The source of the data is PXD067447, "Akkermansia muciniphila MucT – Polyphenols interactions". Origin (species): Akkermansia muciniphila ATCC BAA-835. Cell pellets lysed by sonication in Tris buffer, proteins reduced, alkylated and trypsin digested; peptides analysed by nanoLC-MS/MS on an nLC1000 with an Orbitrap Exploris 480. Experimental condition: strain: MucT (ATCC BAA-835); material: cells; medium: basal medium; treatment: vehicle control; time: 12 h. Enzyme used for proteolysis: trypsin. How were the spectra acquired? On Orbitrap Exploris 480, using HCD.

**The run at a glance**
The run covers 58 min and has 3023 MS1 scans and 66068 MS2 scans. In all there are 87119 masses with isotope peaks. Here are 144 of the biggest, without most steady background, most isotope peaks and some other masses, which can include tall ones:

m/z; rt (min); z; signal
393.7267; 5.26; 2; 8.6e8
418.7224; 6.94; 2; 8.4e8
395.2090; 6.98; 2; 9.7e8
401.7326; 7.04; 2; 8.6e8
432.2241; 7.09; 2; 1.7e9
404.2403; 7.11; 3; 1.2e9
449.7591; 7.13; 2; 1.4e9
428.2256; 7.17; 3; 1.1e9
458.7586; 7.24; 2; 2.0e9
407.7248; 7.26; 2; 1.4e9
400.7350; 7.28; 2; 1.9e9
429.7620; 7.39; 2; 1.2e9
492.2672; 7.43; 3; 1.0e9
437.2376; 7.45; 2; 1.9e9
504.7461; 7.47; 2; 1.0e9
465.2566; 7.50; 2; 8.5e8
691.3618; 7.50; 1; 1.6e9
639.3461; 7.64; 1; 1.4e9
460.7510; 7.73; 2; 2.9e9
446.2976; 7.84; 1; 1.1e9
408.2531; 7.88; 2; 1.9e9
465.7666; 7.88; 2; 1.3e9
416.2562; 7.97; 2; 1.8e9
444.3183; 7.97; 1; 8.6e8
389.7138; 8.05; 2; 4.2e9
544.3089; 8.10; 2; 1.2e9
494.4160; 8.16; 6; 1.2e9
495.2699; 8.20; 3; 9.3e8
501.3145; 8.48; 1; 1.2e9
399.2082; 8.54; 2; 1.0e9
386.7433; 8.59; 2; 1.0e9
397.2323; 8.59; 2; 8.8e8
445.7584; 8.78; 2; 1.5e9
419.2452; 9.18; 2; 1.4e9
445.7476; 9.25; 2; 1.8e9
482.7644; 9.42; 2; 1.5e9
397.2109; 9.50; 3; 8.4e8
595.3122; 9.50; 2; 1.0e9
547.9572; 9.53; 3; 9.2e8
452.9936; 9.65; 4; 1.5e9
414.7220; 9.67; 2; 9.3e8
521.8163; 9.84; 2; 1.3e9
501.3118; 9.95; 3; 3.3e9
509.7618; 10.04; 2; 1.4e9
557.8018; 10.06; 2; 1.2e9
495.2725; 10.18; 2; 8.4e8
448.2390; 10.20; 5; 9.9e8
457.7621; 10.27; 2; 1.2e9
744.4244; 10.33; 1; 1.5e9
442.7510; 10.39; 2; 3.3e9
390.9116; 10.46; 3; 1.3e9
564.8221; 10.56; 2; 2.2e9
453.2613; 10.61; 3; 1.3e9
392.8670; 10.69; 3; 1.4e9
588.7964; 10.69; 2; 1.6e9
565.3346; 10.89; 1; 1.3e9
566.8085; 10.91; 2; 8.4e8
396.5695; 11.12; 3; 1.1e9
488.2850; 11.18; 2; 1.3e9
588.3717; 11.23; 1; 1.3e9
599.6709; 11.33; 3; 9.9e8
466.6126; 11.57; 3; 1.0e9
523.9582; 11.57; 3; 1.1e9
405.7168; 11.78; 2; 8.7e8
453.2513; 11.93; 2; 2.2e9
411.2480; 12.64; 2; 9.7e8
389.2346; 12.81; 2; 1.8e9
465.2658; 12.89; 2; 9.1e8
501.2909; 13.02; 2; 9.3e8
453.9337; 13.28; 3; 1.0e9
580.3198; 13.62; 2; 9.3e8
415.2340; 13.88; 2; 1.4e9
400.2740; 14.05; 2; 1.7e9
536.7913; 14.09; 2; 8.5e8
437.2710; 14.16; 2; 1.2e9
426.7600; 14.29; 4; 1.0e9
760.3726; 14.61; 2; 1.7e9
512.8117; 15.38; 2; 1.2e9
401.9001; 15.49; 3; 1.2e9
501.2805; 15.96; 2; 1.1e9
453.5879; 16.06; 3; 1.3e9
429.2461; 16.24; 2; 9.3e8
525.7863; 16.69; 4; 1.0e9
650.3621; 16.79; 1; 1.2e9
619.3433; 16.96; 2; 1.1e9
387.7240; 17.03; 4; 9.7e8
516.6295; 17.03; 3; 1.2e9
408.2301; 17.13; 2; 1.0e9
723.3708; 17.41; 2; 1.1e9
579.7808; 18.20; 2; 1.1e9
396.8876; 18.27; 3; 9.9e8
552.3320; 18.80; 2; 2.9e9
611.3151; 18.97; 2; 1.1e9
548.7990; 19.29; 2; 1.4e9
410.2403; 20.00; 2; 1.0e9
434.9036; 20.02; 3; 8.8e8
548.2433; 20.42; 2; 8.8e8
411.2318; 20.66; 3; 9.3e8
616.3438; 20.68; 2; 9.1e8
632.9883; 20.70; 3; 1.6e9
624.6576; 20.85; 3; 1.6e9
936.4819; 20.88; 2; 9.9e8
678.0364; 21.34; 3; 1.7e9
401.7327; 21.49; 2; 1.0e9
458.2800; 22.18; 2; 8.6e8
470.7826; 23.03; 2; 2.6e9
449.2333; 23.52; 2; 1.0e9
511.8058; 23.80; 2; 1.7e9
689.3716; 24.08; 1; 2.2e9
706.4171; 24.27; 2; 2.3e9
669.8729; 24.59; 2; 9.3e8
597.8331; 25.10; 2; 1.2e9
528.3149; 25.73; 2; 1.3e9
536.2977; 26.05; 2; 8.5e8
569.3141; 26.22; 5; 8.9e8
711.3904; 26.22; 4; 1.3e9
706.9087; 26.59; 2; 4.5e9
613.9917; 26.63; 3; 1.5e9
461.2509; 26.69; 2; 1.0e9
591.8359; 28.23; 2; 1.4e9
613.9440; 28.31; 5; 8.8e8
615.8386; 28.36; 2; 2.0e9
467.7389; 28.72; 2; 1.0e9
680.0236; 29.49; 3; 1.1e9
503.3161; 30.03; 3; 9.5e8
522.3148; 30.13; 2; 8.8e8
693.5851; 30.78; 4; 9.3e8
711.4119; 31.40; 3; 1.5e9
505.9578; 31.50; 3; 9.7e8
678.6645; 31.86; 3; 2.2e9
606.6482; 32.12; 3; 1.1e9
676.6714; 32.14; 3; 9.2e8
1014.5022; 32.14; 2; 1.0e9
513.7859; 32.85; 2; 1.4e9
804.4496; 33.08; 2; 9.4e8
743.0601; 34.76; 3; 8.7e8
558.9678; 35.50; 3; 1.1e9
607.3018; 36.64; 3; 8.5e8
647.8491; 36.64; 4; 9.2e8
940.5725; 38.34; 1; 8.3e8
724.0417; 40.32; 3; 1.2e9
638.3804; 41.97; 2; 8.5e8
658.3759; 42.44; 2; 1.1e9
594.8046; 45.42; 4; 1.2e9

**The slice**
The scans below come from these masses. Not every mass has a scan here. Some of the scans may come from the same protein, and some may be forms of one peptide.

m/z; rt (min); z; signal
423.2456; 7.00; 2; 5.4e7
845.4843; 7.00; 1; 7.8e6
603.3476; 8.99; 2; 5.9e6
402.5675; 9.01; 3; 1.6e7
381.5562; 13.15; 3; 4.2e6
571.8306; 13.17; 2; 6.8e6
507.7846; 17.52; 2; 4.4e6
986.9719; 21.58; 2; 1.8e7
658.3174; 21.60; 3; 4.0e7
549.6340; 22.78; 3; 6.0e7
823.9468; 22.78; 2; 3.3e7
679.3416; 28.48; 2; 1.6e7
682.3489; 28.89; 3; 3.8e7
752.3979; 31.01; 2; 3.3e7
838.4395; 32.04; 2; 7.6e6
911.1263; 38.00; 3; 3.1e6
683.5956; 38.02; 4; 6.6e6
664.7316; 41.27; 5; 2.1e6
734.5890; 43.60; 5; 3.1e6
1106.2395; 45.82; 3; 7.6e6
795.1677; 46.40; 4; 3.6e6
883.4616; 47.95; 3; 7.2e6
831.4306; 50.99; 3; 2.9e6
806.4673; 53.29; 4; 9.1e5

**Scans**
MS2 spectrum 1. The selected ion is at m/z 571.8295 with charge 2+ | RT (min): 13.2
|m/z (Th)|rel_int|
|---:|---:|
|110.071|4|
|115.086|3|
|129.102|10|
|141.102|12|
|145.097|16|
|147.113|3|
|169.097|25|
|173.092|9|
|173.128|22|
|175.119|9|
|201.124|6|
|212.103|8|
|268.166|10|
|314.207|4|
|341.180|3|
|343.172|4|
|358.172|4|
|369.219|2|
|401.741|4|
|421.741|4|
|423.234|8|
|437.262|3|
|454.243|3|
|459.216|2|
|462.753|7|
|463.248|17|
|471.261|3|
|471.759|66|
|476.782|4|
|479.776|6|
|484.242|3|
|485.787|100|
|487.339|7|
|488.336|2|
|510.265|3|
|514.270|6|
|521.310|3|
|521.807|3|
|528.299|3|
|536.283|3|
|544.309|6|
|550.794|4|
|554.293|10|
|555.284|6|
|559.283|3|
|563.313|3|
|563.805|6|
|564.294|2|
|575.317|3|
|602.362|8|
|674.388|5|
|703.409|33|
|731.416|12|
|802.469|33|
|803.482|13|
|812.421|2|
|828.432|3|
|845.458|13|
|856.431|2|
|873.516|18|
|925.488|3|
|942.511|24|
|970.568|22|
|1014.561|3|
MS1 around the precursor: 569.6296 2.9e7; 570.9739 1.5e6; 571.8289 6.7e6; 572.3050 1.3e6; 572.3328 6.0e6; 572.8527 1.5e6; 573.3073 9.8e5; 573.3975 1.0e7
Peptide candidates:
- TAPAVTDAIRK 99%
Source protein: cysteine-S-conjugate beta-lyase (Amuc_1798, B2UN05)
Peak labels:
485.79  y9++
802.47  y7
703.41  y6
169.10  int(AP)
970.57  y9
173.13  int(VT-CO)
873.52  y8
145.10  a2
141.10  int(AP-CO)
129.10  y1-H2O
268.17  int(PAV)
173.09  b2
602.36  y5
487.34  y4
201.12  int(VT)
401.74  y7++
476.78  y9-H2O++
437.26  y8++
147.11  y1
341.18  b4
521.31  y10++
563.31  precursor-NH3++
484.24  int(PAVTD)

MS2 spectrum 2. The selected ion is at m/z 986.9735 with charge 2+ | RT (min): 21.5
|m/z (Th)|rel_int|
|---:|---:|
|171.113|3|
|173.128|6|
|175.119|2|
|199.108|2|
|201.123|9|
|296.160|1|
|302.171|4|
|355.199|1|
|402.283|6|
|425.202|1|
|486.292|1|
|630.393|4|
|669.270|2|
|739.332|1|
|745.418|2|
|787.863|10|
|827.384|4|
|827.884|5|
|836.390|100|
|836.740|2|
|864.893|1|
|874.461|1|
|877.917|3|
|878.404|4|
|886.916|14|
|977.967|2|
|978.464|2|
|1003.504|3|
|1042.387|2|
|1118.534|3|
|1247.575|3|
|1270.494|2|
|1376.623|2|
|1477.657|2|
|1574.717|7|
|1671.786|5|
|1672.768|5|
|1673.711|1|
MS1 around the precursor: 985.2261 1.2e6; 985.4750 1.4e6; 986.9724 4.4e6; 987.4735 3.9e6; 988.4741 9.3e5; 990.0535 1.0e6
Peptide candidates:
- TVTPPTEEDEEDLDKVR 99%
Source protein: Aminoglycoside phosphotransferase (Amuc_0729, B2UQ31)
Peak labels:
836.39  y14++
886.92  y15++
787.86  y13++
201.12  b2
1574.72  y13
173.13  a2
402.28  y3
827.88  y14-NH3++
827.38  y14-H2O++
302.17  b3
630.39  y5
878.40  y15-NH3++
1247.58  y10
171.11  int(TP-CO)
1003.50  y8
1118.53  y9
1376.62  y11
978.46  precursor-NH3++
199.11  int(TP)
175.12  y1
669.27  int(PPTEED)
977.97  precursor-H2O++
1477.66  y12
745.42  y6
296.16  int(TPP)
425.20  int(PPTE)
739.33  y12++
874.46  y7

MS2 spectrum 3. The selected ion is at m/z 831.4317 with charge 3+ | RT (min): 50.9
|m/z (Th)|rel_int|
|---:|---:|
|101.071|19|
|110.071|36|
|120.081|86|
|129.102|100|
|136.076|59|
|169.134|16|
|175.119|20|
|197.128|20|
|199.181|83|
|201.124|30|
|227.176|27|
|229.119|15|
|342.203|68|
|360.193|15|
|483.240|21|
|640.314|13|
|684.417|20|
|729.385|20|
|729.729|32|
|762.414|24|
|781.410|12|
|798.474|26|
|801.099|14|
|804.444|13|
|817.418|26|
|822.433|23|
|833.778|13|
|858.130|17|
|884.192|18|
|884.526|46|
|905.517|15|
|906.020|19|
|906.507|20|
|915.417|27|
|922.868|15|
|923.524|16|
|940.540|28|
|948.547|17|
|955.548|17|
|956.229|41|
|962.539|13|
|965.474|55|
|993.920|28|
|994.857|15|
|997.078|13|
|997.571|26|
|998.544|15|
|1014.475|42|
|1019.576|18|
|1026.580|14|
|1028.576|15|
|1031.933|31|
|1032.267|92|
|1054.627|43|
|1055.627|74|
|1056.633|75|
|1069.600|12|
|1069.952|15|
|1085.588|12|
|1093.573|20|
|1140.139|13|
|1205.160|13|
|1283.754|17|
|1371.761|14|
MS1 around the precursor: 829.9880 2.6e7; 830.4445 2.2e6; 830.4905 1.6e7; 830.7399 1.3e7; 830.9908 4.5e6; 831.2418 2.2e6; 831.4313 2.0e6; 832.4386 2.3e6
Peptide candidates:
- TQLKLVECIEQELPAMEQYVK 60%
Source protein: Aminoglycoside phosphotransferase (Amuc_0729, B2UQ31), if the peptide is right
Peak labels:
129.10  y1-H2O
136.08  imm(Y)
965.47  y8
483.24  y8++
101.07  imm(Q)
1028.58  b9

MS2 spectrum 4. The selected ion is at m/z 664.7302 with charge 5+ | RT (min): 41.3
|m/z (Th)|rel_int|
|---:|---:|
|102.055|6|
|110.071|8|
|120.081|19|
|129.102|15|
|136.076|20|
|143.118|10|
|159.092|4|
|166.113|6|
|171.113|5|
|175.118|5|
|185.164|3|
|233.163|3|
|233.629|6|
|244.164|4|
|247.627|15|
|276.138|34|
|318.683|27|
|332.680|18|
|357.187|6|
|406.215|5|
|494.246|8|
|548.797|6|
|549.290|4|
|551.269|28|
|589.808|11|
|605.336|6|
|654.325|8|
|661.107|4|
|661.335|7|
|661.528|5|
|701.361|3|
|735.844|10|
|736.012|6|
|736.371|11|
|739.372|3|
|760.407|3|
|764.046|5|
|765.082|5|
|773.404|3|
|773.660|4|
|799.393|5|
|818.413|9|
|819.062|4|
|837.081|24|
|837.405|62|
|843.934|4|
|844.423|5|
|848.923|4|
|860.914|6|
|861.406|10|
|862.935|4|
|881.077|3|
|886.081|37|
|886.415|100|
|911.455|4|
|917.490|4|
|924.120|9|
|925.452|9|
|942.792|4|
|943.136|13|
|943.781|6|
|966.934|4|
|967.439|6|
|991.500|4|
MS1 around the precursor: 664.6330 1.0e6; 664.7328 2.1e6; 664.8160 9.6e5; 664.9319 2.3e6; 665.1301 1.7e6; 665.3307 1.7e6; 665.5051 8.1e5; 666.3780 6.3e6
Peptide candidates:
- RAEHGIFGYTRVPDSYYEAVTNWFERR 99%
Source protein: cysteine-S-conjugate beta-lyase (Amuc_1798, B2UN05)
Peak labels:
886.42  y21+++ 13C
886.08  y21+++
276.14  b5++
551.27  b5
136.08  imm(Y)
120.08  imm(F)
332.68  b6++
247.63  b4++
589.81  y9++
143.12  int(GI-CO)
925.45  b16++
654.33  y10++
494.25  b4
110.07  imm(H)
860.91  y13++
357.19  b3
967.44  y15++ 13C
166.11  y2++
102.06  imm(E)
406.22  b7++
175.12  y1
171.11  int(GI)
159.09  imm(W)
942.79  y23+++
966.93  y15++

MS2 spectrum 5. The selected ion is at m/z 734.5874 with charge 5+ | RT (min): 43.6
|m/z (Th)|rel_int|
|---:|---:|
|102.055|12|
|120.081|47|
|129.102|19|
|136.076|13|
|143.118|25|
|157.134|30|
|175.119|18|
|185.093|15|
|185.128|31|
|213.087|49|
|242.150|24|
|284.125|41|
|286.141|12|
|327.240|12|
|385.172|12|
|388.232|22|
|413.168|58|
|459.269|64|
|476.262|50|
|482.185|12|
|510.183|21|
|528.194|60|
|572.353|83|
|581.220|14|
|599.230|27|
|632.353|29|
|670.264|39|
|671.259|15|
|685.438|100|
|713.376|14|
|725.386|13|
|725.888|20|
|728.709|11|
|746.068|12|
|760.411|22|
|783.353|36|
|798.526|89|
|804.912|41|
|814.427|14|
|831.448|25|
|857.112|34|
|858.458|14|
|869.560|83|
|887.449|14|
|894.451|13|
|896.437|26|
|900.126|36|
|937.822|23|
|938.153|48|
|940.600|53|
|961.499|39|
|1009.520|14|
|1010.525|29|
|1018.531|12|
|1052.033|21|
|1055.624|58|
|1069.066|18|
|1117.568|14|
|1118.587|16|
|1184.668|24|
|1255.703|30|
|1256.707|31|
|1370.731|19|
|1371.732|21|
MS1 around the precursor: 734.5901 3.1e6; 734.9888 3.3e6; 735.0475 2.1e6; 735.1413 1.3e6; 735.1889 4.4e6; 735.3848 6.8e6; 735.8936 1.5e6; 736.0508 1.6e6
Peptide candidates:
- IAGIGDLFAIEGEFVTGKEIPSGHINTTYKATYR 90%
Source protein: Aminoglycoside phosphotransferase (Amuc_0729, B2UQ31)
Peak labels:
938.15  y25+++ 13C
120.08  imm(F)
804.91  y14++
961.50  y26+++
900.13  y24+++
857.11  y23+++
185.13  b2
157.13  a2
1010.53  y27+++
242.15  b3
937.82  y25+++
1069.07  y19++
175.12  y1
1118.59  y20++
1009.52  y18-H2O++
858.46  b9
1117.57  y9
136.08  imm(Y)
286.14  int(IGD)
746.07  y20+++
102.06  imm(E)
1018.53  y18++
Further peaks fit a co-eluting peptide: VPDVKVVPDAEDAALLLANVR/3 at m/z 735.42, with y3 388.23, y4 459.27, y5 572.35, y6 685.44, y7 798.53, y8 869.56, y9 940.60, y10 1055.62, y11 1184.67, y12 1255.70, y13 1370.73

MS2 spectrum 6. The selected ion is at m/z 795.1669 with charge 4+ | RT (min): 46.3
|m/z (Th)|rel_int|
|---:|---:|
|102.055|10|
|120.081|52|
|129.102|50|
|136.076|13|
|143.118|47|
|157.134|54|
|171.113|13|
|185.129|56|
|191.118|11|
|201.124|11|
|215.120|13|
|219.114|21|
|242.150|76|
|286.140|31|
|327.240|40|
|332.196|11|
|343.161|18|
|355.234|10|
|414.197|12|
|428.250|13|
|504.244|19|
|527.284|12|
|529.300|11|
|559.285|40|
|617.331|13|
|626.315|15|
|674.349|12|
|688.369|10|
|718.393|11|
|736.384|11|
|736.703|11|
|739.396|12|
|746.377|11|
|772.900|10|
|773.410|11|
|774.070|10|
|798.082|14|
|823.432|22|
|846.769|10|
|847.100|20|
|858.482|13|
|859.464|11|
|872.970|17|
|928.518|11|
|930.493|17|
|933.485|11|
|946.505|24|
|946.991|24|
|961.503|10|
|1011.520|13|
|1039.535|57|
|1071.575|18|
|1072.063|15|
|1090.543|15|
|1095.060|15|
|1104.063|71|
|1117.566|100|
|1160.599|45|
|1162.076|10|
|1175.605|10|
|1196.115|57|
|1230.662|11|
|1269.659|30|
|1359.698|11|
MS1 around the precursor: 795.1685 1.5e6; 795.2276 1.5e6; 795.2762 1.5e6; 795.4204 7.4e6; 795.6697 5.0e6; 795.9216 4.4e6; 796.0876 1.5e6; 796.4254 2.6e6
Against scan 5, the neutral mass is about 491.26 Da lighter. Shared peaks include that scan's b2 and b3. Shifted by that mass, divided by the ion's charge: scan 5's y9 to 626.32 (y5 here), y14++ to 559.29 (y10++ here), y18++ to 772.90 (y14++ here), y19++ to 823.43 (y15++ here), y20++ to 872.97 (y16++ here).
Peptide candidates:
- IAGIGDLFAIEGEFVTGKEIPSGHINTTYK 99%
Source protein: Aminoglycoside phosphotransferase (Amuc_0729, B2UQ31)
Peak labels:
1117.57  y10
242.15  b3
1104.06  y20++
1196.12  y22++
1039.54  y19++
185.13  b2
157.13  a2
120.08  imm(F)
129.10  y1-H2O
143.12  int(GI-CO)
1160.60  y21++
559.29  y10++
327.24  a4
286.14  int(IGD)
1269.66  y23++
946.51  y17++
823.43  y15++
219.11  int(FA)
847.10  y23+++ 13C
343.16  int(GIGD)
872.97  y16++
1095.06  y20-H2O++
626.32  y5
428.25  int(GKEI)
136.08  imm(Y)
858.48  b9
171.11  int(GI)
527.28  b6
674.35  y18+++
739.40  y6
191.12  int(FA-CO)
1359.70  y12
933.49  y8
332.20  int(LFA)
201.12  int(VT)
1230.66  y11
736.38  y20+++
846.77  y23+++
102.06  imm(E)
772.90  y14++
355.23  b4
774.07  y21+++

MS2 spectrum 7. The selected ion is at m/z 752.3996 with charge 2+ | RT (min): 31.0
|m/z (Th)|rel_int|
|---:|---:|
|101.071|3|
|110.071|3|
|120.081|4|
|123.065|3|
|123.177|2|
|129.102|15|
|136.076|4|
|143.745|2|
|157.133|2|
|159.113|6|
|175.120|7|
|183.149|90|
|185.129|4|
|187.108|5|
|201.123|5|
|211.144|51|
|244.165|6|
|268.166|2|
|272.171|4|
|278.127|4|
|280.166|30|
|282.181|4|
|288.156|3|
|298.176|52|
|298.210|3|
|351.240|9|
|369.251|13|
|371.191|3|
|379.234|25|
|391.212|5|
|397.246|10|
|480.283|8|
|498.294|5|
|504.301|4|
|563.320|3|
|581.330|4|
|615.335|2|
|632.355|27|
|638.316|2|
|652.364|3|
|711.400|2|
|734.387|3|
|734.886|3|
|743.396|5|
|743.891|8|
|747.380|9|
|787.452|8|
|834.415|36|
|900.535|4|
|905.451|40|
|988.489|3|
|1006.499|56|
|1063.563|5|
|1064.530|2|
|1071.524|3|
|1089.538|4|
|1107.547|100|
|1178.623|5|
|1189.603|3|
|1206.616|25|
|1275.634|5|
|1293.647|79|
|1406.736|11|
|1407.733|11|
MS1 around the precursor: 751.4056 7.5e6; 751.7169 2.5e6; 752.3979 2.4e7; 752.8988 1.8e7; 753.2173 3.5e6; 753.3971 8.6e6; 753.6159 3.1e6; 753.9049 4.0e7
Peptide candidates:
- PLSVTTASDQLLCR 99%
Source protein: Aminoglycoside phosphotransferase (Amuc_0729, B2UQ31)
Peak labels:
1107.55  y10
183.15  a2
1293.65  y12
1006.50  y9
298.18  b3
211.14  b2
905.45  y8
834.42  y7
280.17  b3-H2O
632.36  y5
1206.62  y11
379.23  b4-H2O
369.25  a4
1407.73  y13 13C
1406.74  y13
397.25  b4
747.38  y6
480.28  b5-H2O
743.89  precursor-H2O++ 13C
175.12  y1
159.11  int(SV-CO)
187.11  int(SV)
743.40  precursor-H2O++
498.29  b5
391.21  y3
201.12  int(LS)
1275.63  y12-H2O
278.13  y2
1089.54  y10-H2O
581.33  b6-H2O
504.30  y4
652.36  b7-H2O
988.49  y9-H2O
101.07  imm(Q)
288.16  int(SVT)
638.32  y12-H2O++

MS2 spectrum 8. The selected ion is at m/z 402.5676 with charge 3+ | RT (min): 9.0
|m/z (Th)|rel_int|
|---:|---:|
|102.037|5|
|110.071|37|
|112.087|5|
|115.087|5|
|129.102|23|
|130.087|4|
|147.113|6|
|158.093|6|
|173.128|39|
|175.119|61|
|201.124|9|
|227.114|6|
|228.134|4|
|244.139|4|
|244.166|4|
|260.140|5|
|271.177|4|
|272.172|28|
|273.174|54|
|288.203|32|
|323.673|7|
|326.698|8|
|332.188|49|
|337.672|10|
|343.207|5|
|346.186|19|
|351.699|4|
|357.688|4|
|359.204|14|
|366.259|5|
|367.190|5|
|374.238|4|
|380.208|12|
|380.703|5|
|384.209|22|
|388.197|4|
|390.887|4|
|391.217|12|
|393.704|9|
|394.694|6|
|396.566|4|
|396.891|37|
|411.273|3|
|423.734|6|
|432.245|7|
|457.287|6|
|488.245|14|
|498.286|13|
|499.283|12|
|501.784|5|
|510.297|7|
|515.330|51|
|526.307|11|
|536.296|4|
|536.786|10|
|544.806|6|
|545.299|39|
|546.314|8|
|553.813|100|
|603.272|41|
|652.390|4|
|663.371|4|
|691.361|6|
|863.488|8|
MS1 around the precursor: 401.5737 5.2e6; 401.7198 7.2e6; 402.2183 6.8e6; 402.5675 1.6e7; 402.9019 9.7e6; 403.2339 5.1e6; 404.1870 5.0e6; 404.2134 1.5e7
Peptide candidates:
- VSRPNHNLIR 99%
Source protein: Aminoglycoside phosphotransferase (Amuc_0729, B2UQ31)
Peak labels:
553.81  y9++
175.12  y1
515.33  y4
545.30  y9-NH3++
396.89  precursor-NH3+++
110.07  imm(H)
288.20  y2
346.19  b6++
337.67  b6-NH3++
326.70  y5++
863.49  y7
432.25  y7++
510.30  y8++
158.09  y1-NH3
394.69  b7-NH3++
691.36  b6
544.81  y9-H2O++
423.73  y7-NH3++
112.09  imm(R-NH3)
501.78  y8-NH3++
343.21  b3
663.37  a6
396.57  precursor-H2O+++
271.18  y2-NH3
652.39  y5
536.30  b5-H2O
244.14  int(SR)
228.13  int(NL)

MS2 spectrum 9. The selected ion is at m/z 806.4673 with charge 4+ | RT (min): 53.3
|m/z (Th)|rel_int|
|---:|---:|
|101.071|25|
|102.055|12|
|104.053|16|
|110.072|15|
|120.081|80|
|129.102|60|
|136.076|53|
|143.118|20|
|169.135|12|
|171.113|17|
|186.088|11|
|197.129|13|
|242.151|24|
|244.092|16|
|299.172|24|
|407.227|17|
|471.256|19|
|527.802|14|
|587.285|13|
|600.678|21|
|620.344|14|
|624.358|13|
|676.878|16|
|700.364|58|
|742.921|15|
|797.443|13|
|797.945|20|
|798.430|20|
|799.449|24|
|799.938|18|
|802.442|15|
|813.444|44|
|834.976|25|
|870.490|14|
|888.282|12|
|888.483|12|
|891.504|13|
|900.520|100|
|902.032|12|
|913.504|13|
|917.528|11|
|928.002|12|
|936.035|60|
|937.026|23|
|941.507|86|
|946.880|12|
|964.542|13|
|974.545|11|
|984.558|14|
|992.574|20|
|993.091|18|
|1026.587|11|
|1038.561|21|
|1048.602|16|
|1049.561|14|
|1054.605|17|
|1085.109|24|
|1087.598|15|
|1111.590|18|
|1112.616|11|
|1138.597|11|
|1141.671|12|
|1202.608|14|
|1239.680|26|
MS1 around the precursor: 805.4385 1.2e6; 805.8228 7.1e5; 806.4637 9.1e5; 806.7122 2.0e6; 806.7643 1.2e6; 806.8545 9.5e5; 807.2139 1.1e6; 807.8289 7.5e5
Peptide candidates:
- TREEALLQLGQIAPVEQNALAEYLKKLAL 90%
Source protein: Polynucleotide adenylyltransferase/metal dependent phosphohydrolase (Amuc_1636, B2UM12)
Peak labels:
900.52  y16++
941.51  b8
936.04  y17++
700.36  b6
136.08  imm(Y)
813.44  b7
1239.68  b11
101.07  imm(Q)
1085.11  y20++
242.15  int(LQ)
299.17  int(QLG)
600.68  y16+++
143.12  int(LG-CO)
992.57  y18++
471.26  b8++
1111.59  b10
171.11  int(LG)
407.23  b7++
1054.61  b9
676.88  b12++
802.44  y14++
527.80  b9++
620.34  b11++
913.50  a8
891.50  y16-H2O++
624.36  y17+++
197.13  int(PV)
587.29  b5
169.14  int(PV-CO)
1141.67  y21++
102.06  imm(E)
186.09  int(GQ)

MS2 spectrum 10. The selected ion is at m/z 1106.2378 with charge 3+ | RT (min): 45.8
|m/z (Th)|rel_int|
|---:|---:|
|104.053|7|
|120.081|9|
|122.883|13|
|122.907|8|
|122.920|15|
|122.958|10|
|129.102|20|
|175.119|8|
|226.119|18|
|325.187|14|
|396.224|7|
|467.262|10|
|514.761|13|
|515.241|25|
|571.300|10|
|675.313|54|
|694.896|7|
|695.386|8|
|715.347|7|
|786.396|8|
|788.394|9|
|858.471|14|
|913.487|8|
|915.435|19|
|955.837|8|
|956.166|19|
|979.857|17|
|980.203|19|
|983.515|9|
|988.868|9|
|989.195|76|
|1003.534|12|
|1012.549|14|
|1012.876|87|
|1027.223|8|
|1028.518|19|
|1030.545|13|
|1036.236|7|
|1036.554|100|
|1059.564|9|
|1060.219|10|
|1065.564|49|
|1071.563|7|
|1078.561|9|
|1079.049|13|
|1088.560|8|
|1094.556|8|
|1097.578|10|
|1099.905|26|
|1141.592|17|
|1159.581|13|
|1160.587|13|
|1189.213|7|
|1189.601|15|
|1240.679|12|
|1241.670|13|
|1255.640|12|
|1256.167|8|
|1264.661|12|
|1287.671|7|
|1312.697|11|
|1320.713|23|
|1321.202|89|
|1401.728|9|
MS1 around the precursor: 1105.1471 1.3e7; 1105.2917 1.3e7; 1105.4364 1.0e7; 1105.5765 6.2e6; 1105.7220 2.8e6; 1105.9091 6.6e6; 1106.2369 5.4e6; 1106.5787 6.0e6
Peptide candidates:
- LKDSAGQTLNLYPARGGRNYIDIPGDGIWR 60%
Source protein: Aminoglycoside phosphotransferase (Amuc_0729, B2UQ31), if the peptide is right
Peak labels:
1028.52  b10
1141.59  y10
514.76  y9++
571.30  y10++
1401.73  b13
175.12  y1
1088.56  b20++
913.49  y8

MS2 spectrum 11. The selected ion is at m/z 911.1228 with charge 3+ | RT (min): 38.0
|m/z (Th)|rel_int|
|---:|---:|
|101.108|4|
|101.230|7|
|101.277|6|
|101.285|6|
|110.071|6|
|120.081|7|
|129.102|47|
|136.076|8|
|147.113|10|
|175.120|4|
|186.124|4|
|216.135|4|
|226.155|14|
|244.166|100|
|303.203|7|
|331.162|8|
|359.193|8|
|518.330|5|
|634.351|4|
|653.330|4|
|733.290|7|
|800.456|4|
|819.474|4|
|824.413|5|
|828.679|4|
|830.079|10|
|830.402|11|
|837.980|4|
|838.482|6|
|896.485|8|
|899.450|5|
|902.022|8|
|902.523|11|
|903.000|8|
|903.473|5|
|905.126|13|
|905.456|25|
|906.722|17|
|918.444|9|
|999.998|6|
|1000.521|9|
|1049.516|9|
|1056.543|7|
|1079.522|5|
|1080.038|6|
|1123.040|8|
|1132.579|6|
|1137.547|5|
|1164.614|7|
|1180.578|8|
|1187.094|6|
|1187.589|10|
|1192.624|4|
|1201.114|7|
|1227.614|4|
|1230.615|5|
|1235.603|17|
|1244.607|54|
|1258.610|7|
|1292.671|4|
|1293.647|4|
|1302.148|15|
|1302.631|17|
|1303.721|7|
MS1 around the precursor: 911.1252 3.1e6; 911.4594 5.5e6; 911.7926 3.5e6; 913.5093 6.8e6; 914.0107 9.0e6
Peptide candidates:
- KSDGTEDSYILQRINDYVFKDPK 90%
Source protein: Aminoglycoside phosphotransferase (Amuc_0729, B2UQ31)
Peak labels:
244.17  y2
1244.61  b21++
129.10  y1-H2O
905.46  precursor-NH3+++
1235.60  b21-H2O++
1302.15  y22++
226.16  y2-H2O
905.13  precursor-H2O+++
1187.59  b20++ 13C
147.11  y1
918.44  b16++
1049.52  b18++
136.08  imm(Y)
896.49  y7
1123.04  b19++
359.19  y3
331.16  b3
1201.11  y20++
733.29  b7
1258.61  y21++
120.08  imm(F)
1187.09  b20++
1293.65  y22-NH3++
216.14  b2
634.35  y5
101.11  a1

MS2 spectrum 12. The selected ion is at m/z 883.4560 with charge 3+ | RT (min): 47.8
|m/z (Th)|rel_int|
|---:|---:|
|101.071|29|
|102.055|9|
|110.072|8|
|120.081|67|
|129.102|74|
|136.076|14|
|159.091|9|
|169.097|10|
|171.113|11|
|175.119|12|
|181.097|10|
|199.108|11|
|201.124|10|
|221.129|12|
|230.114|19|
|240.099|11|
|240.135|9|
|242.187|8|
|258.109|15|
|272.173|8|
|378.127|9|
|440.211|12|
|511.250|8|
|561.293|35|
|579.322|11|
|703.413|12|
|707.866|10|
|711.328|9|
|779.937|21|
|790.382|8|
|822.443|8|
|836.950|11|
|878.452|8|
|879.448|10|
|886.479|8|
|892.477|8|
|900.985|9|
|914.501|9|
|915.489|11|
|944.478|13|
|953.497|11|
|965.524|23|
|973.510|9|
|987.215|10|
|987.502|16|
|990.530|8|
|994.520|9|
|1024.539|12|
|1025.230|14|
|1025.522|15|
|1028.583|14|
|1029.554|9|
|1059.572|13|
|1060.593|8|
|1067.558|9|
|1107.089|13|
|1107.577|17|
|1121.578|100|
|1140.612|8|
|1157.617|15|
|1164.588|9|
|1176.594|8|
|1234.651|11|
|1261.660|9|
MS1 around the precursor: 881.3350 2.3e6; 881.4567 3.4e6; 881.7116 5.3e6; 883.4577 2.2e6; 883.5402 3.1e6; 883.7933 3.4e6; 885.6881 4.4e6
Peptide candidates:
- TQLKLVECIEQELPAMEQYVQR 90%
Source protein: a variant or close relative of Aminoglycoside phosphotransferase (Amuc_0729, B2UQ31)
Peak labels:
101.07  imm(Q)
230.11  b2
1157.62  b10
136.08  imm(Y)
1028.58  b9
175.12  y1
579.32  b10++
915.49  b8
707.87  b12++
102.06  imm(E)
1164.59  b20-H2O++

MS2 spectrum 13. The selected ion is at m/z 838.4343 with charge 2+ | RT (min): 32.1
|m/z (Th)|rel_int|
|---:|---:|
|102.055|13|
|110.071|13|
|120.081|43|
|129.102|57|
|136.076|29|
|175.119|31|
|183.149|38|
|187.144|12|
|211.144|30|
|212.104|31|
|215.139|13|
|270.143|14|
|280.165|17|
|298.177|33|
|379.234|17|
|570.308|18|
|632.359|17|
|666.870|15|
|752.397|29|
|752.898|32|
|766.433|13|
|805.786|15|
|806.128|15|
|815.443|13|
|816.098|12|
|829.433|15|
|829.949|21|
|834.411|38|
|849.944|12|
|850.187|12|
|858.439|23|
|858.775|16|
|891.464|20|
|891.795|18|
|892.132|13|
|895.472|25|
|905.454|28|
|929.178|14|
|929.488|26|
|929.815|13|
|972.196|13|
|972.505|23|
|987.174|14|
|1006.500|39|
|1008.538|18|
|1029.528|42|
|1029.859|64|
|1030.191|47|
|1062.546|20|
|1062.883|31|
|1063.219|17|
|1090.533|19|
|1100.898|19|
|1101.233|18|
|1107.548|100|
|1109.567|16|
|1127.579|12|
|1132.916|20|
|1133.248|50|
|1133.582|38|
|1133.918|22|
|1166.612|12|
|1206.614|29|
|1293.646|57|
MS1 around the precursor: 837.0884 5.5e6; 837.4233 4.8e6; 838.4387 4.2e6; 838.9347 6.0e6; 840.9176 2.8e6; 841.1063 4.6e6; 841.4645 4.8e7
Relative to scan 7, the neutral mass is about 172.07 Da heavier. The peaks in common include that scan's y1, y5, y7, y8, y9, y10, y11 and y12.
Peptide candidates:
- TAPLSVTTASDQLLCR 90%
Source protein: Aminoglycoside phosphotransferase (Amuc_0729, B2UQ31)
Peak labels:
1107.55  y10
1293.65  y12
1006.50  y9
834.41  y7
298.18  int(PLS)
752.90  y14++ 13C
175.12  y1
1206.61  y11
752.40  y14++
905.45  y8
929.49  b10
280.17  int(PLS-H2O)
632.36  y5
829.43  precursor-H2O++
270.14  b3

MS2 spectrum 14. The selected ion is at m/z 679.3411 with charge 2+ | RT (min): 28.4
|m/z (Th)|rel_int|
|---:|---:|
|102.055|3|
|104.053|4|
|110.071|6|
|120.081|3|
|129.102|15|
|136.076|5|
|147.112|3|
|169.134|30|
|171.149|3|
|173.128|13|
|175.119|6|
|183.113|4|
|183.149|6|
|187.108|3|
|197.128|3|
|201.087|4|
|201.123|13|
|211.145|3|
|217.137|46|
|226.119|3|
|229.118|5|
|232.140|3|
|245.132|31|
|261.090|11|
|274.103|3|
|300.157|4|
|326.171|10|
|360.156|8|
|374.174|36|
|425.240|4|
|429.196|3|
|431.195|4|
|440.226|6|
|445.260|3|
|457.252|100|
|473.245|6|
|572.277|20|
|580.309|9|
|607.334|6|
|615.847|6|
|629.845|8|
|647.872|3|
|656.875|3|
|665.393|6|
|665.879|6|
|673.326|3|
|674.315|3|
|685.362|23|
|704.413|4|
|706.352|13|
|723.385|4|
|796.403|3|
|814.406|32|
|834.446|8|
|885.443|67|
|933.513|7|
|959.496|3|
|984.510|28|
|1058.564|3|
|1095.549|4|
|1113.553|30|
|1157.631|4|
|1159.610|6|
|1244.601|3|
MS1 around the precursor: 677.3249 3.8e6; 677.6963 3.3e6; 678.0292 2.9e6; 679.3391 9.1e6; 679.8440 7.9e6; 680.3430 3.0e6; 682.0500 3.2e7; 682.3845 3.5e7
Peptide candidates:
- LMEVAELDPQGR 99%
Source protein: Aminoglycoside phosphotransferase (Amuc_0729, B2UQ31)
Peak labels:
457.25  y4
885.44  y8
217.14  a2
374.17  b3
814.41  y7
245.13  b2
1113.55  y10
984.51  y9
685.36  y6
572.28  y5
201.12  int(EV-CO)
261.09  int(ME)
326.17  int(LDP)
360.16  int(MEV)
473.25  b4
175.12  y1
440.23  y4-NH3
229.12  int(EV)
201.09  int(AE)
431.20  int(MEVA)
300.16  int(EVA)
1095.55  y10-H2O
104.05  imm(M)
226.12  int(PQ)
102.06  imm(E)
232.14  y2
1244.60  y11
673.33  b6
429.20  int(EVAE)

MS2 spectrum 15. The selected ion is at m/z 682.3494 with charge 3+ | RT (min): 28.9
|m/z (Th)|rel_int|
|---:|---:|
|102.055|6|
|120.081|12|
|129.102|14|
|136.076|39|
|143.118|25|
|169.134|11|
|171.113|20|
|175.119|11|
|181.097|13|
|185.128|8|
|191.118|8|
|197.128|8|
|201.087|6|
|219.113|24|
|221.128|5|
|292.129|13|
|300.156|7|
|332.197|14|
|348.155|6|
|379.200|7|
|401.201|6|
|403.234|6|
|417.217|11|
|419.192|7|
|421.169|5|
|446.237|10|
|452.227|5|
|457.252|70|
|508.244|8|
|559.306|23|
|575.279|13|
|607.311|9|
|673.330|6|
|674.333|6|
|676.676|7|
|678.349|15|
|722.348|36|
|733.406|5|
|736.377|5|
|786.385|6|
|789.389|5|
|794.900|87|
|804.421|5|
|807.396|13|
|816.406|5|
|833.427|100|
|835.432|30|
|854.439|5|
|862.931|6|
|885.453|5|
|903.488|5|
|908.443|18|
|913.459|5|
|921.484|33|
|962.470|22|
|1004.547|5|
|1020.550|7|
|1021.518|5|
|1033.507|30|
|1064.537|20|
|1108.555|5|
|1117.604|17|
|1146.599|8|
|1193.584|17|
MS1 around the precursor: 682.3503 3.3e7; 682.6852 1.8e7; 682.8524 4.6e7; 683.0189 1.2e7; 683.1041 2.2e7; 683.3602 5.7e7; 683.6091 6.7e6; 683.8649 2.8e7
Compared with scan 14, the neutral mass is about 687.36 Da heavier. Recurring here: scan 14's y1, y4 and y8.
Peptide candidates:
- NRFNRLMEVAELDPQGR 60%
Source protein: Aminoglycoside phosphotransferase (Amuc_0729, B2UQ31), if the peptide is right
Peak labels:
794.90  b13++
457.25  y4
120.08  imm(F)
175.12  y1
607.31  b10-H2O++
300.16  int(EVA)
676.68  precursor-NH3+++
102.06  imm(E)
786.39  b13-NH3++
401.20  b3-NH3
885.45  y8
Further peaks fit a co-eluting peptide: YQEAAKLVTPNKNYSITEAVETMK/4 at m/z 682.85, with b2 292.13, y3 379.20, b3 421.17, y4 508.24, y6 678.35, b7 804.42, y7 807.40, b8 903.49, y8 908.44, b9 1004.55, y9 1021.52, y10 1108.56

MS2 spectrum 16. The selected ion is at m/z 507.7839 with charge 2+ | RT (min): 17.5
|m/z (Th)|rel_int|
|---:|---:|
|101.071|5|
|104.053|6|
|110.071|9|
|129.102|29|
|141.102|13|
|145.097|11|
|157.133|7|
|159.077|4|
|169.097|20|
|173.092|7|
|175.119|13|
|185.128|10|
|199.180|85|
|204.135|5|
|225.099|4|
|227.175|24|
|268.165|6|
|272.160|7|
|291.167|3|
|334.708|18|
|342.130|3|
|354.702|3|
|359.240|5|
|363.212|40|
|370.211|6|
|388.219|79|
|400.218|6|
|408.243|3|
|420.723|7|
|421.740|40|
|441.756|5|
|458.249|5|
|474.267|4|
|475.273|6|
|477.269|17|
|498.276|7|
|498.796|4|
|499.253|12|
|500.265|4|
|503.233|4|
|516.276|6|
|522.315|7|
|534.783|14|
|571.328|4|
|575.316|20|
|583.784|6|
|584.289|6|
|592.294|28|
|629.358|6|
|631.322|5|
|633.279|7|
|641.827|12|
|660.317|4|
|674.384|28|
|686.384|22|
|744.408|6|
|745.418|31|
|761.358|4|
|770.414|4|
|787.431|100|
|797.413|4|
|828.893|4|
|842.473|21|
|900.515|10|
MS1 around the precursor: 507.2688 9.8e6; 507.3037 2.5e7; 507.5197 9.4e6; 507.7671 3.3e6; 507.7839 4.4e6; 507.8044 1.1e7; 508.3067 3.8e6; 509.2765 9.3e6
Against scan 1, the neutral mass is about 128.09 Da lighter. The peaks in common include that scan's b2. Shifted by that mass: scan 1's y4 to 359.24 (y3 here), y5 to 474.27 (y4 here), y6 to 575.32 (y5 here), y7 to 674.38 (y6 here), y8 to 745.42 (y7 here).
Peptide candidates:
- TAPAVTDAIR 99%
Source protein: cysteine-S-conjugate beta-lyase (Amuc_1798, B2UN05)
Peak labels:
421.74  y8++
745.42  y7
674.38  y6
842.47  y8
575.32  y5
175.12  y1
145.10  a2
173.09  b2
359.24  y3
474.27  y4
Further peaks fit a co-eluting peptide: IITGLQPSGK/2 at m/z 507.31, with y2 204.14, b2 227.18, y3 291.17, y4 388.22, y5 516.28, y6 629.36, y7 686.38, y8 787.43, y9 900.52

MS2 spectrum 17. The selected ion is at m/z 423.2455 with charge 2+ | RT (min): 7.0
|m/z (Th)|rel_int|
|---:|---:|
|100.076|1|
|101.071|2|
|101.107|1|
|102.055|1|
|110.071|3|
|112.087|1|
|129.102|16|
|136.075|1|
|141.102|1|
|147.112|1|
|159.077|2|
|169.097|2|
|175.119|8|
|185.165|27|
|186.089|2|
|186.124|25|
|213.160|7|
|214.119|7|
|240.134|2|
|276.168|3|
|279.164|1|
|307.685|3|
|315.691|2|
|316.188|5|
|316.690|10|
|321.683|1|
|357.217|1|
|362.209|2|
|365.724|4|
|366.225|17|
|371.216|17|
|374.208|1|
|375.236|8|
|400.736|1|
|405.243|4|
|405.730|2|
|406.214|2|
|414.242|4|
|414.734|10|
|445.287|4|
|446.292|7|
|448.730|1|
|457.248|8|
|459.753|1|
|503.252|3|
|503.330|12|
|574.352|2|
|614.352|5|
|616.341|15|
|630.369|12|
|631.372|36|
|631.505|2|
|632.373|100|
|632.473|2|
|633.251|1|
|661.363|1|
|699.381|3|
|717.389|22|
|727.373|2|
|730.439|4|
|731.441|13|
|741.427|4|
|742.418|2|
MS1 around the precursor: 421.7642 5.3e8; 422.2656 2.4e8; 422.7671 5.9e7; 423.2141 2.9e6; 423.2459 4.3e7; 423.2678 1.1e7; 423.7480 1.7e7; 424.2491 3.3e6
Peptide candidates:
- NVEKVTR 99%
Source protein: Aminoglycoside phosphotransferase (Amuc_0729, B2UQ31)
Peak labels:
632.37  y5
186.12  a2
366.23  y6++
731.44  y6
503.33  y4
414.73  precursor-NH3++
316.69  y5++
175.12  y1
375.24  y3
214.12  b2
414.24  precursor-H2O++
307.69  y5-H2O++
276.17  y2
102.06  imm(E)
101.11  imm(K)
112.09  imm(R-NH3)

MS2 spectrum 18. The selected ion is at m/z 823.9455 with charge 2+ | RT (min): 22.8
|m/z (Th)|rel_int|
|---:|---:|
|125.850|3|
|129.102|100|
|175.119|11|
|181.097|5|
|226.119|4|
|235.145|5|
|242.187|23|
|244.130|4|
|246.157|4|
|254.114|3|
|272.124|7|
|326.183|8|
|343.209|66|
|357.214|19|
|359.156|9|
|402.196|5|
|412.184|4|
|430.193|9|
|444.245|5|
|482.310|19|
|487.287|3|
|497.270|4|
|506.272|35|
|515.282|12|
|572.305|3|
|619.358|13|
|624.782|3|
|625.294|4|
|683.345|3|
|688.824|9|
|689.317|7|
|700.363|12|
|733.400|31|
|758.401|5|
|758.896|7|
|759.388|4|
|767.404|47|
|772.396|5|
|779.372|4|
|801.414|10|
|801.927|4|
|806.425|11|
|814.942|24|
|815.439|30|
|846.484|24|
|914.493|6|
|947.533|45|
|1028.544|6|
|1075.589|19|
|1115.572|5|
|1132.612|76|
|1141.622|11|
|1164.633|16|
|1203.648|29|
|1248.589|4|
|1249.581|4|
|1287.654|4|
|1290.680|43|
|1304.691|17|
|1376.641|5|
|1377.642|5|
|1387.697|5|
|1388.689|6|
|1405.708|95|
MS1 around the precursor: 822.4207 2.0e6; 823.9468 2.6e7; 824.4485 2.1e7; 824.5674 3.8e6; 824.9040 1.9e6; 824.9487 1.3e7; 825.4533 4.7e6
Peptide candidates:
- LKDSAGQTLNLYPAR 99%
Source protein: Aminoglycoside phosphotransferase (Amuc_0729, B2UQ31)
Peak labels:
1405.71  y13
1132.61  y10
343.21  y3
767.40  y14++
947.53  y8
1290.68  y12
506.27  y4
733.40  y6
815.44  precursor-NH3++
1203.65  y11
814.94  precursor-H2O++
846.48  y7
242.19  b2
1075.59  y9
357.21  b3
1304.69  b12
619.36  y5
700.36  b7
515.28  b5
1141.62  b11
175.12  y1
801.41  b8
326.18  y3-NH3
758.90  y14-NH3++
1028.54  b10
914.49  b9
1388.69  y13-NH3
444.25  b4
758.40  y14-H2O++
402.20  int(KDSA)
1387.70  y13-H2O
497.27  b5-H2O
246.16  y2
1287.65  b12-NH3
244.13  int(KD)
572.31  b6
487.29  a5

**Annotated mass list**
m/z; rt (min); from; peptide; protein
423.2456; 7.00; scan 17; NVEKVTR; Aminoglycoside phosphotransferase (B2UQ31)
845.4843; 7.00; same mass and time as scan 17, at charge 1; NVEKVTR; Aminoglycoside phosphotransferase (B2UQ31)
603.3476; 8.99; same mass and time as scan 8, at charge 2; VSRPNHNLIR; Aminoglycoside phosphotransferase (B2UQ31)
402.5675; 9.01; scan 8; VSRPNHNLIR; Aminoglycoside phosphotransferase (B2UQ31)
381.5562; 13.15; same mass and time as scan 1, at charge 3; TAPAVTDAIRK; cysteine-S-conjugate beta-lyase (B2UN05)
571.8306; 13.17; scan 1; TAPAVTDAIRK; cysteine-S-conjugate beta-lyase (B2UN05)
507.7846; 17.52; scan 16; TAPAVTDAIR; cysteine-S-conjugate beta-lyase (B2UN05)
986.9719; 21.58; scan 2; TVTPPTEEDEEDLDKVR; Aminoglycoside phosphotransferase (B2UQ31)
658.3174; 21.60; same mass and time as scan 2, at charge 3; TVTPPTEEDEEDLDKVR; Aminoglycoside phosphotransferase (B2UQ31)
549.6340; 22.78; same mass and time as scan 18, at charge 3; LKDSAGQTLNLYPAR; Aminoglycoside phosphotransferase (B2UQ31)
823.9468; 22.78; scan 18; LKDSAGQTLNLYPAR; Aminoglycoside phosphotransferase (B2UQ31)
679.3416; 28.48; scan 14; LMEVAELDPQGR; Aminoglycoside phosphotransferase (B2UQ31)
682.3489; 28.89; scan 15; NRFNRLMEVAELDPQGR (uncertain); Aminoglycoside phosphotransferase (B2UQ31), if the peptide is right
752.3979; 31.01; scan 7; PLSVTTASDQLLCR; Aminoglycoside phosphotransferase (B2UQ31)
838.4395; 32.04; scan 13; TAPLSVTTASDQLLCR; Aminoglycoside phosphotransferase (B2UQ31)
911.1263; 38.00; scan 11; KSDGTEDSYILQRINDYVFKDPK; Aminoglycoside phosphotransferase (B2UQ31)
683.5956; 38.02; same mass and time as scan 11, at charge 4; KSDGTEDSYILQRINDYVFKDPK; Aminoglycoside phosphotransferase (B2UQ31)
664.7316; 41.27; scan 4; RAEHGIFGYTRVPDSYYEAVTNWFERR; cysteine-S-conjugate beta-lyase (B2UN05)
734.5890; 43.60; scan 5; IAGIGDLFAIEGEFVTGKEIPSGHINTTYKATYR; Aminoglycoside phosphotransferase (B2UQ31)
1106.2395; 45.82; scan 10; LKDSAGQTLNLYPARGGRNYIDIPGDGIWR (uncertain); Aminoglycoside phosphotransferase (B2UQ31), if the peptide is right
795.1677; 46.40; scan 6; IAGIGDLFAIEGEFVTGKEIPSGHINTTYK; Aminoglycoside phosphotransferase (B2UQ31)
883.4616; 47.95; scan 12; TQLKLVECIEQELPAMEQYVQR; a variant or close relative of Aminoglycoside phosphotransferase (B2UQ31)
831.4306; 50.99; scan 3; TQLKLVECIEQELPAMEQYVK (uncertain); Aminoglycoside phosphotransferase (B2UQ31), if the peptide is right
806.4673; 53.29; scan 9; TREEALLQLGQIAPVEQNALAEYLKKLAL; Polynucleotide adenylyltransferase/metal dependent phosphohydrolase (B2UM12)

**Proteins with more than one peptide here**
- Scans 1, 4 and 16: 3 peptides of cysteine-S-conjugate beta-lyase (Amuc_1798, B2UN05). These scans cover residues 39-76 of its 401 residues.
- Scans 2, 5, 6, 7, 8, 11, 12, 13, 14, 17 and 18: 11 peptides of Aminoglycoside phosphotransferase (Amuc_0729, B2UQ31) or of its close relatives. Scans 3, 10 and 15 may belong here too.